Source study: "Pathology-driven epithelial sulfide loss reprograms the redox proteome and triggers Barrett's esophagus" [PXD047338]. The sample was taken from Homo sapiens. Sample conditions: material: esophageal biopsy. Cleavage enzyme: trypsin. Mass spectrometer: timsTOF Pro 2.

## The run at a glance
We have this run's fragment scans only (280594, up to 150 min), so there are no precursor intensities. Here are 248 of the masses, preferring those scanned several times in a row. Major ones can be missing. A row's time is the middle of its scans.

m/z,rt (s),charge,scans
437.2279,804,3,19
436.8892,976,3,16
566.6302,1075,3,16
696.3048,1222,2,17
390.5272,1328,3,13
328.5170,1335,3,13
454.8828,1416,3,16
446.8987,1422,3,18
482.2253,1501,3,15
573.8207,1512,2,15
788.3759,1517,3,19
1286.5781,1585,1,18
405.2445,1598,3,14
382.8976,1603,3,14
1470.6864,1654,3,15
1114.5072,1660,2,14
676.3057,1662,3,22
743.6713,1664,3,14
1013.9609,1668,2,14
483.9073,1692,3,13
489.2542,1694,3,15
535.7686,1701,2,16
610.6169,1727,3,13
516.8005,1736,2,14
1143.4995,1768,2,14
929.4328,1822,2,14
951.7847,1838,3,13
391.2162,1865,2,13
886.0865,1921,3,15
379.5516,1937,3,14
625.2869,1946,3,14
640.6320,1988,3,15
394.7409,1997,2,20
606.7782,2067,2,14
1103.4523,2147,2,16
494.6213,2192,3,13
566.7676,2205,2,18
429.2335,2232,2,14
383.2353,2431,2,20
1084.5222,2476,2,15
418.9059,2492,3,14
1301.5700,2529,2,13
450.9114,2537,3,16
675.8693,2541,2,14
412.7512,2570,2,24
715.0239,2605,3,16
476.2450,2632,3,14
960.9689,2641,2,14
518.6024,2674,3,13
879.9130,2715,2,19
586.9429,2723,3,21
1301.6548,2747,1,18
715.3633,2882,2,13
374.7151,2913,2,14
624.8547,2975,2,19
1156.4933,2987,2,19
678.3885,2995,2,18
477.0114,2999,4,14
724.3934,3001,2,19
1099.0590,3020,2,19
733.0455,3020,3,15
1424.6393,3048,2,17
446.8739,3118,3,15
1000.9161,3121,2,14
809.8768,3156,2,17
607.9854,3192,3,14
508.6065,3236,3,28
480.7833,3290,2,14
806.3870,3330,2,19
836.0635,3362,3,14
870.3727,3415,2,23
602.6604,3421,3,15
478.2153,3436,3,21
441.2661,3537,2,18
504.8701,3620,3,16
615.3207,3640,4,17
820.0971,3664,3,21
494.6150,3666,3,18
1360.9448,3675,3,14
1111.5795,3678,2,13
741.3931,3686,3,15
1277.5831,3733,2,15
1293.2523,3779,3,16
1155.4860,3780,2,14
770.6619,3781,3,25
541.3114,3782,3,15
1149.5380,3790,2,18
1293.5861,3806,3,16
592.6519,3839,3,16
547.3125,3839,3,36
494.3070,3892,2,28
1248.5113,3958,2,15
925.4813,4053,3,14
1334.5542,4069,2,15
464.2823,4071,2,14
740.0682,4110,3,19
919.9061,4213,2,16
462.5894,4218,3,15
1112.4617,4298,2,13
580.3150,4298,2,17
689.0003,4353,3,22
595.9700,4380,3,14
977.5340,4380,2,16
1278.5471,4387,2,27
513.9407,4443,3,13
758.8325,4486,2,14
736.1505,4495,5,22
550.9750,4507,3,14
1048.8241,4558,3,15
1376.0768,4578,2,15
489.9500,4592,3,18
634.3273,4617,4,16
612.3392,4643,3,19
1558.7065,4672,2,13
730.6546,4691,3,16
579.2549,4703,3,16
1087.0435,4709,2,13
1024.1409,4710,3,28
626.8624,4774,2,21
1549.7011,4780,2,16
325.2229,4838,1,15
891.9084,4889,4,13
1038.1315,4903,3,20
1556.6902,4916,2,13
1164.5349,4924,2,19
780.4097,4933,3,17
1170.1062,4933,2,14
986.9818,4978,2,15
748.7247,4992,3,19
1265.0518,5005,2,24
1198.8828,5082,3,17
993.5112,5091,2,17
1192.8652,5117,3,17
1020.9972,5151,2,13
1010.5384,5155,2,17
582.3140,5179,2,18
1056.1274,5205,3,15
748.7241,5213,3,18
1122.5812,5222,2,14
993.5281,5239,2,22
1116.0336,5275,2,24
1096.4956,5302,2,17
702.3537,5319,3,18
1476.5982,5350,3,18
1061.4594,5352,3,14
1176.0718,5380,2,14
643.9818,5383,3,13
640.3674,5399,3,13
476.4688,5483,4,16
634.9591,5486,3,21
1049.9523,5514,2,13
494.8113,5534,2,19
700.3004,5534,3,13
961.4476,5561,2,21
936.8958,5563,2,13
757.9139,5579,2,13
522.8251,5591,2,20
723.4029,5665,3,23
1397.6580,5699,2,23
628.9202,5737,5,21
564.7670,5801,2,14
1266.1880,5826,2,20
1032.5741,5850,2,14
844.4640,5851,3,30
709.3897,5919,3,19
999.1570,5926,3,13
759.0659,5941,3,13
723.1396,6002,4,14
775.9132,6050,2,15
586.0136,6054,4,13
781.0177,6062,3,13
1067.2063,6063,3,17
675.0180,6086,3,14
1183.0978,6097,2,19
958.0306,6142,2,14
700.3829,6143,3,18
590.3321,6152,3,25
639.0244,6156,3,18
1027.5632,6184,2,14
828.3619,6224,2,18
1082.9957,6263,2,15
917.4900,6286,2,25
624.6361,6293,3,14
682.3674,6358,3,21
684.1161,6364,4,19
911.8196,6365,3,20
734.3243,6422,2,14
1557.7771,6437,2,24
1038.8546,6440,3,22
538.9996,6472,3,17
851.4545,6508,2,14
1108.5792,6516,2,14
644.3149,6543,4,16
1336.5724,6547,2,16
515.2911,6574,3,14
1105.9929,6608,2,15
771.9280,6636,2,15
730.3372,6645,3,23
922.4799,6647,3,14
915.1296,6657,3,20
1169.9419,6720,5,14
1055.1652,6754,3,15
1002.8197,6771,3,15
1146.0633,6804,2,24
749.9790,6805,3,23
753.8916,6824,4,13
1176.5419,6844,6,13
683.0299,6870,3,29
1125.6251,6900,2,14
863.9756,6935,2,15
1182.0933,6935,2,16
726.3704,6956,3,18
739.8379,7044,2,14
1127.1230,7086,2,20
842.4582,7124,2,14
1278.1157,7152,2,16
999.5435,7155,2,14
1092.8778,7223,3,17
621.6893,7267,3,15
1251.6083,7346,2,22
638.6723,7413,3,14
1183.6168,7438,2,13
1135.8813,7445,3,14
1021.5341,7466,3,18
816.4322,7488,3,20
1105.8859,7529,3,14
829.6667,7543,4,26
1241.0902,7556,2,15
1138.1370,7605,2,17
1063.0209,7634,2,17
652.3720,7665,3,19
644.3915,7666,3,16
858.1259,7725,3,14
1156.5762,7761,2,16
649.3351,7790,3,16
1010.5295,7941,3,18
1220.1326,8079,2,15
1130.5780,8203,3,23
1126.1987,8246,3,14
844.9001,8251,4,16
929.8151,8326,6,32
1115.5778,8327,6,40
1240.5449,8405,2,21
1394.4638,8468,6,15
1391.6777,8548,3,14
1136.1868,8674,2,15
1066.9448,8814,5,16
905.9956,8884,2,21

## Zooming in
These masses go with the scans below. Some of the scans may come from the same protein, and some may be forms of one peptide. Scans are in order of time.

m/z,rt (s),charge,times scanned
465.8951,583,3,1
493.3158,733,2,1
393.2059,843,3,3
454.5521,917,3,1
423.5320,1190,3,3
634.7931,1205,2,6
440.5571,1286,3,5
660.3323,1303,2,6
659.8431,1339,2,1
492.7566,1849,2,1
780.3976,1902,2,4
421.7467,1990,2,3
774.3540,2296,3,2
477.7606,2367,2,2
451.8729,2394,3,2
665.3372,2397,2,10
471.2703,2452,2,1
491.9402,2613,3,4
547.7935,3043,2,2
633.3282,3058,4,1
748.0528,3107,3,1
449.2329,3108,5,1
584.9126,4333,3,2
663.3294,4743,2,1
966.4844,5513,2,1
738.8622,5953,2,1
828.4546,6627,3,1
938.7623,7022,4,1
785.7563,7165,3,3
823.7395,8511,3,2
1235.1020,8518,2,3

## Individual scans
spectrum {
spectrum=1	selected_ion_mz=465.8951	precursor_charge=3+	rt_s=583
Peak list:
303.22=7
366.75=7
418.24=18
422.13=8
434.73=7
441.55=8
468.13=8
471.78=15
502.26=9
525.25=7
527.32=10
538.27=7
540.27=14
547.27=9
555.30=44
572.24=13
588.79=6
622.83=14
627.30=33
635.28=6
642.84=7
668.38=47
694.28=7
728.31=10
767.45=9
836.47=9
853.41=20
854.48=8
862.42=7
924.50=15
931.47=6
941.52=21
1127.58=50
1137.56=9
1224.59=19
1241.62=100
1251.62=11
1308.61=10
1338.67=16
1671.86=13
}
Rank 1: GPNGESSVIHDRK
Confidence in the match: 90%
Protein: Periplakin (PPL, O60437)
Assigned peaks: 1241.62: y11; 1127.58: y10; 668.38: y5; 555.30: y4; 941.52: y8; 1224.59: y11-NH3; 418.24: y3; 1338.67: y12; 924.50: y8-NH3; 728.31: b8; 836.47: y7-H2O; 767.45: y6; 854.48: y7; 303.22: y2; 538.27: y4-NH3

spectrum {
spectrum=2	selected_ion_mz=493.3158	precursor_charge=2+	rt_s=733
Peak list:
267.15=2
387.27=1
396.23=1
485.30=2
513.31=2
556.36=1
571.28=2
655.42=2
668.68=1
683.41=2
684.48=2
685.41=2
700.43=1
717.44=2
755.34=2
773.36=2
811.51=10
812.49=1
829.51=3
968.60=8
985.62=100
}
Rank 1: RLGSVAVKR
Confidence in the match: 90%
Protein: Periplakin (PPL, O60437)
Assigned peaks: 985.62: parent; 811.51: b8; 829.51: y8; 655.42: a7; 683.41: b7; 513.31: b5; 812.49: y8-NH3

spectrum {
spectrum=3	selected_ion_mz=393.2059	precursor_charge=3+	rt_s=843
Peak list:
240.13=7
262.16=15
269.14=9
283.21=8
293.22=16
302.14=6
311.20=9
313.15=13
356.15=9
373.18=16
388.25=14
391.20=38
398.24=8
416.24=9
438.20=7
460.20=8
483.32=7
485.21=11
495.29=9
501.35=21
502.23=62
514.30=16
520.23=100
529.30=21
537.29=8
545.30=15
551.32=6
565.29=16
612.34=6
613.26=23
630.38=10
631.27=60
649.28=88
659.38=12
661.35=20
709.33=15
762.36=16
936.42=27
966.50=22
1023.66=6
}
Rank 1: LKSSLEEESR
Confidence in the match: 99%
Protein: Periplakin (PPL, O60437)
Assigned peaks: 520.23: y4; 649.28: y5; 502.23: y4-H2O; 631.27: y5-H2O; 391.20: y3; 936.42: y8; 373.18: y3-H2O; 762.36: y6; 416.24: b4; 311.20: b3-H2O; 398.24: b4-H2O; 460.20: y8-NH3^2

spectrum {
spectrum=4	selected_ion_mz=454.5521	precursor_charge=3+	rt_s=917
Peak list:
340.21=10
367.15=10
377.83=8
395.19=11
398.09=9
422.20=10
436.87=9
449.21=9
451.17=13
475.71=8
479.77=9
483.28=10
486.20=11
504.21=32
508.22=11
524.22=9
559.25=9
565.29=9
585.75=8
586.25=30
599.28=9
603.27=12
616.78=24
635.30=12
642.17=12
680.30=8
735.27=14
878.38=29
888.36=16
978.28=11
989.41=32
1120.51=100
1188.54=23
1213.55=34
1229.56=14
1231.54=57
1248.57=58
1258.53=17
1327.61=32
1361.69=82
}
Rank 1: LQLEEEQHRR + an aluminium ion in place of three protons (+23.958 Da) (site open)
Confidence in the match: 40%
Protein: Periplakin (PPL, O60437), if the peptide is right
Assigned peaks: 1120.51: y8; 1248.57: y9; 1231.54: y9-NH3; 504.21: y7^2; 989.41: y7-H2O; 878.38: y6; 585.75: b9-NH3^2

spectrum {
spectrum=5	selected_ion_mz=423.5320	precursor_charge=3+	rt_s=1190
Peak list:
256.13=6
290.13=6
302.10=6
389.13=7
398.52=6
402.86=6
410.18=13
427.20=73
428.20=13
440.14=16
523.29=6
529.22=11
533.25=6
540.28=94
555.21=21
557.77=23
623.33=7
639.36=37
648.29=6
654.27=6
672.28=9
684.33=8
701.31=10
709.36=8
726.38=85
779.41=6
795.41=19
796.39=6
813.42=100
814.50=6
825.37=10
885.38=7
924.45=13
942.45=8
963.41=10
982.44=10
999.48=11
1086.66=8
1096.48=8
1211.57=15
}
Rank 1: GPN[Deamidated]GESSVIHDR
Confidence in the match: 98%
Protein: Periplakin (PPL, O60437)
Assigned peaks: 813.42: y7; 540.28: y4; 726.38: y6; 427.20: y3; 639.36: y5; 557.77: y10^2; 795.41: y7-H2O; 1211.57: y11; 924.45: y8-H2O; 410.18: y3-NH3; 999.48: y9; 982.44: y9-NH3; 825.37: b9-NH3; 709.36: y6-NH3; 942.45: y8; 1096.48: y10-H2O; 389.13: int N[Deamidated]GES; 302.10: int N[Deamidated]GE; 796.39: y7-NH3

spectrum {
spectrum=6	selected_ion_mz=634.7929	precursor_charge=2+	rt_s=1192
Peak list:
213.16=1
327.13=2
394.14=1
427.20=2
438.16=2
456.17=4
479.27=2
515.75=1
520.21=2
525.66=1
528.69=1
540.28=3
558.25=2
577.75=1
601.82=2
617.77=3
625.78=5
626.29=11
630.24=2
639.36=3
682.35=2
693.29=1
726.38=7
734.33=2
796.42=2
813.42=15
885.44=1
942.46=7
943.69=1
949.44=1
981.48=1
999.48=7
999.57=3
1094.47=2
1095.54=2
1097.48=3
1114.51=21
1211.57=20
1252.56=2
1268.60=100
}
The same neutral mass as scan 5, at another charge and at about the same time. Shared peaks include scan 5's y3, y4, y5, y6, y7, y8, y9 and y11.
Rank 1: GPN[Deamidated]GESSVIHDR
Confidence in the match: 99%
Protein: Periplakin (PPL, O60437)
Assigned peaks: 1114.51: y10; 1211.57: y11; 813.42: y7; 626.29: parent-NH3^2; 999.48: y9; 942.46: y8; 726.38: y6; 625.78: parent-H2O^2; 456.17: b5; 540.28: y4; 1097.48: y10-NH3; 639.36: y5; 630.24: b7; 327.13: b4; 427.20: y3; 1094.47: b11; 438.16: b5-H2O; 981.48: y9-H2O; 213.16: int VI

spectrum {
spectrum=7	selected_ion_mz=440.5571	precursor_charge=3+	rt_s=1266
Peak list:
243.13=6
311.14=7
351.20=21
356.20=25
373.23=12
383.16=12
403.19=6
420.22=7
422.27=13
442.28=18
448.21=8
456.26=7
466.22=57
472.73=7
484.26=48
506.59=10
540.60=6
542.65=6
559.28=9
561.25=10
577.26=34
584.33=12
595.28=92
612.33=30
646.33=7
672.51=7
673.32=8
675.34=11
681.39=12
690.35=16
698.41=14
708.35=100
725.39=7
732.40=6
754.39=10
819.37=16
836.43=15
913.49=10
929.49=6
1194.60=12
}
Rank 1: RAQQQLEN[Deamidated]GFK
Confidence in the match: 99%
Protein: Cdc42-interacting protein 4 (TRIP10, Q15642)
Assigned peaks: 708.35: y6; 595.28: y5; 466.22: y4; 484.26: b4; 577.26: y5-H2O; 612.33: b5; 356.20: b3; 351.20: y3; 819.37: y7-NH3; 690.35: y6-H2O; 836.43: y7; 584.33: a5; 456.26: a4; 243.13: int LE

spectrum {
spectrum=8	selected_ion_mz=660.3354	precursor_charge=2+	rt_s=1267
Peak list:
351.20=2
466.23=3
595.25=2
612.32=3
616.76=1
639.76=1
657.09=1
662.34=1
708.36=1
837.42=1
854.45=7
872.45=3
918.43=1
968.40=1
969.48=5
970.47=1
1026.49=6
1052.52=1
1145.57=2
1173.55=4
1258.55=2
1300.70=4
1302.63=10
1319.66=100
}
The same neutral mass as scan 7, at another charge and at about the same time. Recurring here: scan 7's b5, y3, y4 and y6.
Rank 1: RAQQQLEN[Deamidated]GFK
Confidence in the match: 99%
Protein: Cdc42-interacting protein 4 (TRIP10, Q15642)
Assigned peaks: 1319.66: parent; 854.45: b7; 1026.49: b9; 969.48: b8; 1173.55: b10; 466.23: y4; 612.32: b5; 351.20: y3; 1145.57: y10-H2O; 837.42: b7-NH3; 708.36: y6

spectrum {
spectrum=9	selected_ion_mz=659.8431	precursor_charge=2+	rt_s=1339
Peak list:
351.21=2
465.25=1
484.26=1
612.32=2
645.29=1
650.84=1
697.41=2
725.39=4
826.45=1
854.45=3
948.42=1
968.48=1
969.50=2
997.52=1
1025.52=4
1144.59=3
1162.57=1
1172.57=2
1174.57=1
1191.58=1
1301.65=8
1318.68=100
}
Against scan 7, this peptide measures about 0.98 Da lighter. The peaks in common include scan 7's b4, b5 and y3. Shifted by that mass: scan 7's y4 to 465.25.
Rank 1: RAQQQLENGFK
Confidence in the match: 99%
Protein: Cdc42-interacting protein 4 (TRIP10, Q15642)
Assigned peaks: 1318.68: parent; 1025.52: b9; 725.39: b6; 854.45: b7; 1144.59: y10-H2O; 351.21: y3; 697.41: a6; 1172.57: b10; 612.32: b5; 484.26: b4; 650.84: parent-H2O^2; 465.25: y4; 826.45: a7; 1162.57: y10; 997.52: a9; 968.48: b8

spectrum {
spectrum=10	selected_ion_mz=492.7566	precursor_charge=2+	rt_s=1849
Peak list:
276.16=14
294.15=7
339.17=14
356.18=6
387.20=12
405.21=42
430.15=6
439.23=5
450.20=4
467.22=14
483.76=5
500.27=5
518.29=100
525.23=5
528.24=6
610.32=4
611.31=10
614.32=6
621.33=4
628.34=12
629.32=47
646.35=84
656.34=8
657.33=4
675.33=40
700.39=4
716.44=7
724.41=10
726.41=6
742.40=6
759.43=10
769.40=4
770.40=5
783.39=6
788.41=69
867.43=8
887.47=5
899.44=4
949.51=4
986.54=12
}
Rank 1: [Gln->pyro-Glu]-QNLQLETR
Confidence in the match: 99%
Protein: Periplakin (PPL, O60437)
Assigned peaks: 518.29: y4; 646.35: y5; 629.32: y5-NH3; 405.21: y3; 467.22: b4; 339.17: b3; 276.16: y2; 387.20: y3-H2O; 628.34: y5-H2O; 759.43: y6; 742.40: y6-NH3; 500.27: y4-H2O; 483.76: parent-H2O^2; 450.20: b4-NH3

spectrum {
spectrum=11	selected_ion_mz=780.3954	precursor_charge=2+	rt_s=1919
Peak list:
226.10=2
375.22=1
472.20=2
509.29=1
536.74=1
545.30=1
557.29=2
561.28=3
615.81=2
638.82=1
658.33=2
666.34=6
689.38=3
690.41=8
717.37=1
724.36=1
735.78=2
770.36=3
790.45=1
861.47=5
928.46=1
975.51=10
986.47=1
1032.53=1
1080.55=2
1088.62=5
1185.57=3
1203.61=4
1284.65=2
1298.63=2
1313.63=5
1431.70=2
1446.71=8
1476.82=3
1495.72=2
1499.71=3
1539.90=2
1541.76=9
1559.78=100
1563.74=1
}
Rank 1: LDQDINATKADVEK
Confidence in the match: 99%
Protein: Cdc42-interacting protein 4 (TRIP10, Q15642)
Assigned peaks: 1559.78: parent; 975.51: y9; 1446.71: y13; 666.34: y12^2; 861.47: y8; 1203.61: y11; 689.38: y6; 561.28: y5; 770.36: b7; 1185.57: b11; 1284.65: b12; 472.20: b4; 375.22: y3; 790.45: y7

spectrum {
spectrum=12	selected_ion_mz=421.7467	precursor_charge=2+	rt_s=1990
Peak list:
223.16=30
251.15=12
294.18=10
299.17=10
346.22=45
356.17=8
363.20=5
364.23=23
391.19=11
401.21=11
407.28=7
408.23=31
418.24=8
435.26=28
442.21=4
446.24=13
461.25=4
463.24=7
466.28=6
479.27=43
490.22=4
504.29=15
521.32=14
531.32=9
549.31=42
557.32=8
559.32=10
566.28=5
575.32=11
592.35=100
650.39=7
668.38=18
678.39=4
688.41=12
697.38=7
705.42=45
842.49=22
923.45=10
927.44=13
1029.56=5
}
Rank 1: HILANFK
Confidence in the match: 99%
Protein: Translationally-controlled tumor protein (TPT1, P13693) (or a close relative)
Assigned peaks: 592.35: y5; 705.42: y6; 346.22: b3-H2O; 479.27: y4; 549.31: b5; 408.23: y3; 435.26: b4; 364.23: b3; 842.49: parent; 521.32: a5; 446.24: int LANF; 688.41: y6-NH3; 251.15: b2; 391.19: y3-NH3; 575.32: y5-NH3; 294.18: y2; 299.17: int LAN; 461.25: y4-H2O

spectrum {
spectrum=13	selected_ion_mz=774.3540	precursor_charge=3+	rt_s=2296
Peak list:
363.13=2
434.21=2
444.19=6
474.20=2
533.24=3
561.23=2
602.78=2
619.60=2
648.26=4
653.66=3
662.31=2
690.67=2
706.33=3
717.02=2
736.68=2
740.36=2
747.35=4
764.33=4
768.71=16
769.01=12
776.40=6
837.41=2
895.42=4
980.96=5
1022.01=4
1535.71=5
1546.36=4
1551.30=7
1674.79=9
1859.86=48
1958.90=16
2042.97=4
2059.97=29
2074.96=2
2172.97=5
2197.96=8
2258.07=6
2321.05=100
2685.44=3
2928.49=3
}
Rank 1: NM[Oxidation]TVADSGTNHDSRLW[Oxidation]SLER
Confidence in the match: 30%
Protein: Periplakin (PPL, O60437), if the peptide is right
Assigned peaks: 2321.05: parent; 1859.86: y16; 2059.97: y18; 1958.90: y17; 444.19: b4-H2O; 2042.97: y18-NH3; 648.26: b6; 706.33: y11-NH3^2; 533.24: b5; 363.13: b3; 837.41: y14^2

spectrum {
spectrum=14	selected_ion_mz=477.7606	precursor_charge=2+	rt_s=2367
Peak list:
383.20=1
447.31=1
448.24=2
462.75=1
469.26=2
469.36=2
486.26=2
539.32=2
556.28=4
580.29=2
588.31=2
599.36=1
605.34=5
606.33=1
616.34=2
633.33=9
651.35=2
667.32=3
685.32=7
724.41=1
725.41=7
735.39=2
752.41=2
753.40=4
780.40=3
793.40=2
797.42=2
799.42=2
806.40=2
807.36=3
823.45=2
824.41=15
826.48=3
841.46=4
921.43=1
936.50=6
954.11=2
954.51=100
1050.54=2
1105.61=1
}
Rank 1: IRESFFR
Confidence in the match: 99%
Protein: Cytochrome b-c1 complex subunit 8 (UQCRQ, O14949)
Assigned peaks: 954.51: parent; 824.41: y6-NH3; 633.33: b5; 685.32: y5; 605.34: a5; 556.28: y4; 780.40: b6; 667.32: y5-H2O; 752.41: a6; 486.26: b4; 469.26: y3

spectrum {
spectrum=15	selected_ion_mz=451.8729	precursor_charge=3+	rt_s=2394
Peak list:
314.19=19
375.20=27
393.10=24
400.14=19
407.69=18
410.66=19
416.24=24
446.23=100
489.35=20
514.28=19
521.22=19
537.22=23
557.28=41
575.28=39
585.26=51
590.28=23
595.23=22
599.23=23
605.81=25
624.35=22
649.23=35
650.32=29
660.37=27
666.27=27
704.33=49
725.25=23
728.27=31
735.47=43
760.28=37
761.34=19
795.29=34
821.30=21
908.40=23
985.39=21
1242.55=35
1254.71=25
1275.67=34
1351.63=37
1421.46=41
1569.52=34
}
Rank 1: LAALEQEEAEAR, carrying an aluminium ion in place of three protons (+23.958 Da) at an undetermined site
Confidence in the match: 90%
Protein: Periplakin (PPL, O60437)
Assigned peaks: 446.23: y4; 585.26: y10^2; 704.33: y6; 557.28: y5-H2O; 575.28: y5; 650.32: b6; 375.20: y3; 908.40: b8; 985.39: y8; 761.34: b7-H2O; 407.69: y7-H2O^2

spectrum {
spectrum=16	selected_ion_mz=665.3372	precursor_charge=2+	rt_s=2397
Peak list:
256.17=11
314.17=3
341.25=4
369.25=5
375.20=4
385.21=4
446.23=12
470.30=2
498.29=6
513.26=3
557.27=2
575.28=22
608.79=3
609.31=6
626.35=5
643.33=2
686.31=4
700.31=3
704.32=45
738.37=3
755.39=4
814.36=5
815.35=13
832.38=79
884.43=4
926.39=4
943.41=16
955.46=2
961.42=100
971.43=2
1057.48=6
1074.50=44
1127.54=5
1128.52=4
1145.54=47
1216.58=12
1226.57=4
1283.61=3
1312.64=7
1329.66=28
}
Compared with scan 15, the neutral mass is about 23.94 Da lighter. Shared peaks include scan 15's y3, y4, y5 and y6.
Rank 1: LAALEQEEAEAR
Confidence in the match: 99%
Protein: Periplakin (PPL, O60437)
Assigned peaks: 961.42: y8; 832.38: y7; 1145.54: y10; 704.32: y6; 1074.50: y9; 1329.66: parent; 575.28: y5; 943.41: y8-H2O; 815.35: y7-NH3; 1216.58: y11; 446.23: y4; 256.17: b3; 498.29: b5; 1057.48: y9-NH3; 369.25: b4; 626.35: b6; 1127.54: y10-H2O; 814.36: y7-H2O; 341.25: a4; 385.21: int AALE; 884.43: b8; 375.20: y3; 686.31: y6-H2O; 755.39: b7; 1128.52: y10-NH3; 608.79: y11^2; 314.17: int ALE; 470.30: a5

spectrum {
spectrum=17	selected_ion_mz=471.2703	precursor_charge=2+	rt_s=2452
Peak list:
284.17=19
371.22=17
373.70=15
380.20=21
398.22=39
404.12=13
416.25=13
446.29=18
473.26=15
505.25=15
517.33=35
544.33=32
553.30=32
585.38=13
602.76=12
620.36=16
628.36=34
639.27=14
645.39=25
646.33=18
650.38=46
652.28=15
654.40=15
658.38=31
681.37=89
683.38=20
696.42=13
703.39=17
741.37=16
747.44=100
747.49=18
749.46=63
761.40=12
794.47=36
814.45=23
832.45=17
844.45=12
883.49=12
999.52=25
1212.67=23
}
Rank 1: FIHFLHK
Confidence in the match: 70%
Protein: F-box only protein 50 (NCCRP1, Q6ZVX7), if the peptide is right
Assigned peaks: 398.22: b3; 794.47: y6; 544.33: y4; 658.38: b5; 380.20: b3-H2O; 284.17: y2

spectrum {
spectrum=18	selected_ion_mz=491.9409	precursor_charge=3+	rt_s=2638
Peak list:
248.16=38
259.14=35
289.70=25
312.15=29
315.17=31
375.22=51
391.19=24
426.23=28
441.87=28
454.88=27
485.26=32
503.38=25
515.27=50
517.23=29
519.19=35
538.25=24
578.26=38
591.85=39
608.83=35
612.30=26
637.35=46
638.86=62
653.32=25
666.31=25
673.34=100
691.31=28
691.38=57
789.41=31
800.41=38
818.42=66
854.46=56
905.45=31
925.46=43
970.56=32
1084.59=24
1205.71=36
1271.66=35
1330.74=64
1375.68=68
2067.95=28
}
Rank 1: EKVVLSESVQVEK
Confidence in the match: 90%
Protein: Periplakin (PPL, O60437)
Assigned peaks: 818.42: y7; 854.46: b8-H2O; 375.22: y3; 800.41: y7-H2O; 905.45: y8

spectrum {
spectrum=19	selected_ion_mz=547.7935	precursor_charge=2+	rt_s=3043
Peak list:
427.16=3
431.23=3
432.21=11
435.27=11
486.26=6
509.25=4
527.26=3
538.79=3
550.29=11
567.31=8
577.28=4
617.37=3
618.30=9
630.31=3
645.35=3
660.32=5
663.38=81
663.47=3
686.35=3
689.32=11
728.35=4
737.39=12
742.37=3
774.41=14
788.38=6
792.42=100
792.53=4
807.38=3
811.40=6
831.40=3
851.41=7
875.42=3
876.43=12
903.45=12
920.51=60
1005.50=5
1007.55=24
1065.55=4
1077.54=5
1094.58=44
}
Rank 1: SSKELDFLR
Confidence in the match: 99%
Protein: Periplakin (PPL, O60437)
Assigned peaks: 792.42: y6; 663.38: y5; 920.51: y7; 1094.58: parent; 1007.55: y8; 774.41: y6-H2O; 903.45: b8-NH3; 432.21: b4; 550.29: y4; 435.27: y3; 660.32: b6; 538.79: parent-H2O^2; 807.38: b7

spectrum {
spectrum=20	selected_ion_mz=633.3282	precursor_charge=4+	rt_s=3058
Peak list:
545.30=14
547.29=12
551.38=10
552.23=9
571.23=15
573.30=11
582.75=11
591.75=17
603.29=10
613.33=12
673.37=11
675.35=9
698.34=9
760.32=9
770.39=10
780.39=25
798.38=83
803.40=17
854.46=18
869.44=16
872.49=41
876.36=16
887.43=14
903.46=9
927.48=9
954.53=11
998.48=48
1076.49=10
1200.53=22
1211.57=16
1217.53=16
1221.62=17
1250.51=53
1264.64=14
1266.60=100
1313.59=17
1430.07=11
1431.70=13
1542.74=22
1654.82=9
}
Rank 1: EKVVLSESVQVEKGDTEQEIQR
Confidence in the match: 90%
Protein: Periplakin (PPL, O60437)
Assigned peaks: 872.49: b8; 780.39: y13^2; 1542.74: y13-NH3; 854.46: b8-H2O; 545.30: y4; 1431.70: y12; 673.37: y5; 954.53: b9-NH3; 903.46: y7

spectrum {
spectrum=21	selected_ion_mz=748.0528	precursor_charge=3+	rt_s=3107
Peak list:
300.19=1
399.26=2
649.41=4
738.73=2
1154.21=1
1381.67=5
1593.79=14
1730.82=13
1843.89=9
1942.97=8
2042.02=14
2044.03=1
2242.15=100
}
Rank 1: SIVVIHPDTGRELSPEEAHR
Confidence in the match: 90%
Protein: Periplakin (PPL, O60437)
Assigned peaks: 2242.15: parent; 2042.02: y18; 1593.79: y14; 1730.82: y15; 1843.89: y16; 1942.97: y17; 1381.67: y12; 649.41: b6; 399.26: b4; 300.19: b3

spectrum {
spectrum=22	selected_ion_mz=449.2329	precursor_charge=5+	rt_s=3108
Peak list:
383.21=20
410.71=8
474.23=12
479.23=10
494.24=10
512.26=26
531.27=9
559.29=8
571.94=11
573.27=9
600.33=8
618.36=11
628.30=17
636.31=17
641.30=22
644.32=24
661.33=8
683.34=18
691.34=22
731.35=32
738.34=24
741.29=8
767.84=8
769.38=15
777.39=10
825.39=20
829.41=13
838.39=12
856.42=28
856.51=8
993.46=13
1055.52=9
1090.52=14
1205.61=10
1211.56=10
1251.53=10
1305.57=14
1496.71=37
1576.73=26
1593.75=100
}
Rank 1: SIVVIHPDTGRELSPEEAHR
Confidence in the match: 90%
Protein: Periplakin (PPL, O60437)
Assigned peaks: 1593.75: y14; 1496.71: y13; 512.26: y4; 1576.73: y14-NH3; 738.34: y6; 644.32: b18^3; 691.34: y12^2; 641.30: y5; 383.21: y3; 825.39: y7; 1205.61: y10-H2O; 494.24: y4-H2O

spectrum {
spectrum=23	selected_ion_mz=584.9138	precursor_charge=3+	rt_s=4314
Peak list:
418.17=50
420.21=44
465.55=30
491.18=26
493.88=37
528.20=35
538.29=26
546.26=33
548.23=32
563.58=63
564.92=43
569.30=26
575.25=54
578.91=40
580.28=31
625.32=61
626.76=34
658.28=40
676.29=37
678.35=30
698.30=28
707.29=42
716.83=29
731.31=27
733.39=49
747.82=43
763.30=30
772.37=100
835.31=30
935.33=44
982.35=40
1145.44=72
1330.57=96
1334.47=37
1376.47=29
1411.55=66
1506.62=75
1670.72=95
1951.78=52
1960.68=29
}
Rank 1: DLISHDEM[Oxidation]FSDIYK + an aluminium ion in place of three protons (+23.958 Da) (site open)
Confidence in the match: 40%
Protein: Translationally-controlled tumor protein (TPT1, P13693), if the peptide is right
Assigned peaks: 1506.62: y12-H2O; 1411.55: y11; 563.58: parent-CH4SO^3; 625.32: y5; 578.91: parent-H2O^3; 491.18: b8^2; 538.29: y4

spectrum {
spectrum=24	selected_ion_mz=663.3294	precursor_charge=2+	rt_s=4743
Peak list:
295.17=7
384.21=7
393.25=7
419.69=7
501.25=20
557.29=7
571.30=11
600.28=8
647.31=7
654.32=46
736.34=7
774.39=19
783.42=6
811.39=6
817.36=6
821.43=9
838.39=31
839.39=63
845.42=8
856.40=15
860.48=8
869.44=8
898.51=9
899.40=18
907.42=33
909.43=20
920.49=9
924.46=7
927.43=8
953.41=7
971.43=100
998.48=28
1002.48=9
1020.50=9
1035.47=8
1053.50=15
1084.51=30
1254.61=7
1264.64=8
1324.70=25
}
Rank 1: AGLIDW[Oxidation]NM[Oxidation]FVK
Confidence in the match: 75%
Protein: Periplakin (PPL, O60437), if the peptide is right
Assigned peaks: 971.43: y7; 654.32: y5; 907.42: y7-CH4SO; 1084.51: y8; 856.40: y6; 1254.61: y10; 953.41: y7-H2O; 393.25: y3

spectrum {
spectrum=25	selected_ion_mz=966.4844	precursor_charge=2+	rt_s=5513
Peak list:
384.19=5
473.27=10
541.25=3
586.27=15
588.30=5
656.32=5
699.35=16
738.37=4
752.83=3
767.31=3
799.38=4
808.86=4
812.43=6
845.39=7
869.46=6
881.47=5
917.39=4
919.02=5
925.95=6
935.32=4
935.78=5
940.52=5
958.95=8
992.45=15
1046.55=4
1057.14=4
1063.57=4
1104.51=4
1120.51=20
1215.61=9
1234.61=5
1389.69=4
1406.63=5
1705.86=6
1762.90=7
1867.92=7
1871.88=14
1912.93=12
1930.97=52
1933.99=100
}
Rank 1: EVVQ[Deamidated]EILQFQEDPQTK
Confidence in the match: 95%
Protein: Periplakin (PPL, O60437)
Assigned peaks: 1120.51: y9; 699.35: b6; 992.45: y8; 586.27: b5; 473.27: y4; 1215.61: b10; 845.39: y7; 812.43: b7; 588.30: y5; 738.37: y12^2

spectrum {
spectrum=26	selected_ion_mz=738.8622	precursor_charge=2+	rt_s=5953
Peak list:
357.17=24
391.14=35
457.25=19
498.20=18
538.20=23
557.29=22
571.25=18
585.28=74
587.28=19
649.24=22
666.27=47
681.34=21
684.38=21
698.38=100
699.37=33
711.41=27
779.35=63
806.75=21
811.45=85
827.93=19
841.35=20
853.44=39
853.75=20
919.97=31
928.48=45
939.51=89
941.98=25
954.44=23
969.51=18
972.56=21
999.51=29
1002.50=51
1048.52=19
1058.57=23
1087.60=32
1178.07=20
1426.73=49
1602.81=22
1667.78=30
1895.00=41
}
Rank 1: EVVQEILQFQED
Confidence in the match: 90%
Protein: Periplakin (PPL, O60437)
Assigned peaks: 698.38: b6; 939.51: b8; 811.45: b7; 585.28: b5; 779.35: y6; 666.27: y5; 391.14: y3; 357.17: int VQE; 538.20: y4; 649.24: y5-NH3; 557.29: a5; 681.34: b6-NH3

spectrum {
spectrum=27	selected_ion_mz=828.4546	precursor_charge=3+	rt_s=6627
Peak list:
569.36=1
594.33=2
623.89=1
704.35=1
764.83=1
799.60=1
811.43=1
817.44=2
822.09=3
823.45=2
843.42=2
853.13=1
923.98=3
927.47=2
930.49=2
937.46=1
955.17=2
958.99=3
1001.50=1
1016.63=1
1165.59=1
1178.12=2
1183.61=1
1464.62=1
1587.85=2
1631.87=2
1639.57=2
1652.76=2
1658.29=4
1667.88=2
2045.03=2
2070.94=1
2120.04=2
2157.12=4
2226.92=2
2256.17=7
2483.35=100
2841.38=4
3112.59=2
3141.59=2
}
Rank 1: KVVLEAPDETTLKELAETLQQK
Confidence in the match: 90%
Protein: Putative peptidyl-tRNA hydrolase PTRHD1 (PTRHD1, Q6GMV3)
Assigned peaks: 2483.35: parent; 2256.17: y20; 2157.12: y19; 817.44: y7; 594.33: y10^2; 1631.87: y14; 1178.12: y21^2; 1183.61: b11; 1165.59: b11-H2O; 569.36: b5

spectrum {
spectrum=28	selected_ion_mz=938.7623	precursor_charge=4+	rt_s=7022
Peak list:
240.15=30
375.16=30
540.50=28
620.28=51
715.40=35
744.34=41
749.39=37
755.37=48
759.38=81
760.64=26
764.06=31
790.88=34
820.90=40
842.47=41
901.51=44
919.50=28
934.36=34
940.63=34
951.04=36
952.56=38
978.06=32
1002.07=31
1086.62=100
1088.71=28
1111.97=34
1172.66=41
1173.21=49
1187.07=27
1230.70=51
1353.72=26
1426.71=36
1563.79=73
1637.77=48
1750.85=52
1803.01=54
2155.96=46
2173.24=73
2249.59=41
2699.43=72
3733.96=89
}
Rank 1: SM[Oxidation]GNLLEKENYLTAGLTVGQVRPLVPLQPVTQNR
Confidence in the match: 60%
Protein: Plakophilin-2 (PKP2, Q99959), if the peptide is right
Assigned peaks: 1086.62: y20^2; 1750.85: b16; 755.37: b13^2; 1637.77: b15; 901.51: y16^2; 1172.66: y22^2; 951.04: y17^2; 790.88: b14^2

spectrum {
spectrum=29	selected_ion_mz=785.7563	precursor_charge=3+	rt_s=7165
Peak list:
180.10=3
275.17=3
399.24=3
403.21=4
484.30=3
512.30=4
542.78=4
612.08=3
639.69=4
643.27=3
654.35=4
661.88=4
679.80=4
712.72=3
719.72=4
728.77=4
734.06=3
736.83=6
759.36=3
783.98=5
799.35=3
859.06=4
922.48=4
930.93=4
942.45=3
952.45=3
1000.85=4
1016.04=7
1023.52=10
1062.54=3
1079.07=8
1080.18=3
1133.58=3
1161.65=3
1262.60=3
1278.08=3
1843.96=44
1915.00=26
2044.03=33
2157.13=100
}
Rank 1: VVLEAPDETTLKELAETLQQK
Confidence in the match: 90%
Protein: Putative peptidyl-tRNA hydrolase PTRHD1 (PTRHD1, Q6GMV3)
Assigned peaks: 2157.13: y19; 1843.96: y16; 2044.03: y18; 1915.00: y17; 1079.07: y19^2; 922.48: y16^2; 275.17: y2

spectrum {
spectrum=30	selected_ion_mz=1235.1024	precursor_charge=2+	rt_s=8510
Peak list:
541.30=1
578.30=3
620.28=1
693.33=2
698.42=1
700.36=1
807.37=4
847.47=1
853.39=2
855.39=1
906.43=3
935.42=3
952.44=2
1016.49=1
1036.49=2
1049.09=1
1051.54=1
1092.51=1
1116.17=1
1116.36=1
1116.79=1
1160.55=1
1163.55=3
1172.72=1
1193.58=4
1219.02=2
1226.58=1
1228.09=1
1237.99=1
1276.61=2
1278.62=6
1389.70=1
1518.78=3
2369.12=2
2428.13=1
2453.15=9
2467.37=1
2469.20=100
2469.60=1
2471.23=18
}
Rank 1: FSQQQSFVQILQEVNDFAGQR
Confidence in the match: 90%
Protein: Cdc42-interacting protein 4 (TRIP10, Q15642)
Assigned peaks: 2469.20: parent; 807.37: y7; 1193.58: b10; 578.30: y5; 935.42: b8-NH3; 906.43: y8; 1163.55: y10; 952.44: b8; 693.33: y6; 853.39: b7; 1276.61: y11; 1389.70: y12; 1226.58: parent-NH3^2

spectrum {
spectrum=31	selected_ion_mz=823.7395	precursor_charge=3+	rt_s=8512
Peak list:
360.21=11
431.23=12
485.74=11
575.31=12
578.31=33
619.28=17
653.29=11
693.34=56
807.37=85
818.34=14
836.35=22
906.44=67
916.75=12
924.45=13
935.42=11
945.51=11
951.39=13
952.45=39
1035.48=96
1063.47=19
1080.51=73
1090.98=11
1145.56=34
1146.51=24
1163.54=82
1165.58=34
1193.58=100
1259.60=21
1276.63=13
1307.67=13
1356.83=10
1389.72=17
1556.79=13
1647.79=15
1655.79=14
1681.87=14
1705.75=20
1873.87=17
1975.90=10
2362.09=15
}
Same neutral mass as scan 30, in a different charge state and at about the same time. Shared peaks include scan 30's b8, b10, y5, y7, y8, y10, y11 and y12.
Rank 1: FSQQQSFVQILQEVNDFAGQR
Confidence in the match: 99%
Protein: Cdc42-interacting protein 4 (TRIP10, Q15642)
Assigned peaks: 1193.58: b10; 1035.48: y9; 807.37: y7; 1163.54: y10; 1080.51: b9; 906.44: y8; 693.34: y6; 952.45: b8; 578.31: y5; 1146.51: y10-NH3; 836.35: b7-NH3; 1259.60: y11-NH3; 1063.47: b9-NH3; 1389.72: y12; 619.28: b5; 924.45: a8; 1276.63: y11; 431.23: y4; 935.42: b8-NH3

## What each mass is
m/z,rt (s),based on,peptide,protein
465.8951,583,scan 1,GPNGESSVIHDRK,PPL
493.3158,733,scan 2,RLGSVAVKR,PPL
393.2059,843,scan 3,LKSSLEEESR,PPL
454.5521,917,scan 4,"LQLEEEQHRR, carrying an aluminium ion in place of three protons (+23.958 Da) at an undetermined site (only a guess)","PPL, if the peptide is right"
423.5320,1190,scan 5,GPN[Deamidated]GESSVIHDR,PPL
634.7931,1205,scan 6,GPN[Deamidated]GESSVIHDR,PPL
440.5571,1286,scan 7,RAQQQLEN[Deamidated]GFK,TRIP10
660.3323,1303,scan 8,RAQQQLEN[Deamidated]GFK,TRIP10
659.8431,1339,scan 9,RAQQQLENGFK,TRIP10
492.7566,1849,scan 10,[Gln->pyro-Glu]-QNLQLETR,PPL
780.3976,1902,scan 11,LDQDINATKADVEK,TRIP10
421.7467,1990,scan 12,HILANFK,TPT1 (or a close relative)
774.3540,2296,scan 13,NM[Oxidation]TVADSGTNHDSRLW[Oxidation]SLER (only a guess),"PPL, if the peptide is right"
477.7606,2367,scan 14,IRESFFR,UQCRQ
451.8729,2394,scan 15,LAALEQEEAEAR + an aluminium ion in place of three protons (+23.958 Da) (site open),PPL
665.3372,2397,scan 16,LAALEQEEAEAR,PPL
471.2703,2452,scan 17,FIHFLHK (uncertain),"NCCRP1, if the peptide is right"
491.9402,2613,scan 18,EKVVLSESVQVEK,PPL
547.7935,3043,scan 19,SSKELDFLR,PPL
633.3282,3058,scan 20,EKVVLSESVQVEKGDTEQEIQR,PPL
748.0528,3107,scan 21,SIVVIHPDTGRELSPEEAHR,PPL
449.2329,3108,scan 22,SIVVIHPDTGRELSPEEAHR,PPL
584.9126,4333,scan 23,DLISHDEM[Oxidation]FSDIYK with an aluminium ion in place of three protons (+23.958 Da); the site is not settled (only a guess),"TPT1, if the peptide is right"
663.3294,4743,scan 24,AGLIDW[Oxidation]NM[Oxidation]FVK (uncertain),"PPL, if the peptide is right"
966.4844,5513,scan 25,EVVQ[Deamidated]EILQFQEDPQTK,PPL
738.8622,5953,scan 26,EVVQEILQFQED,PPL
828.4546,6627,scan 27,KVVLEAPDETTLKELAETLQQK,PTRHD1
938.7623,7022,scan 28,SM[Oxidation]GNLLEKENYLTAGLTVGQVRPLVPLQPVTQNR (uncertain),"PKP2, if the peptide is right"
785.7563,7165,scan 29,VVLEAPDETTLKELAETLQQK,PTRHD1
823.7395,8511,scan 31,FSQQQSFVQILQEVNDFAGQR,TRIP10
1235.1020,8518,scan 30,FSQQQSFVQILQEVNDFAGQR,TRIP10

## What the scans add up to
- Scans 1, 2, 3, 5, 6, 10, 15, 16, 18, 19, 20, 21, 22, 25 and 26: 12 peptides of Periplakin (PPL, O60437). These scans cover residues 1290-1305, 1427-1438, 1497-1528, 1554-1562, 1573-1580, 1639-1647, 1657-1676 and 1702-1714 of its 1756 residues. Scans 4, 13 and 24 may belong here too.
- Scans 7, 8, 9, 11, 30 and 31: 3 peptides of Cdc42-interacting protein 4 (TRIP10, Q15642). These scans cover residues 67-87, 122-132 and 158-171 of its 601 residues.
- Scans 27 and 29: 2 peptides of Putative peptidyl-tRNA hydrolase PTRHD1 (PTRHD1, Q6GMV3). These scans cover residues 80-101 of its 140 residues.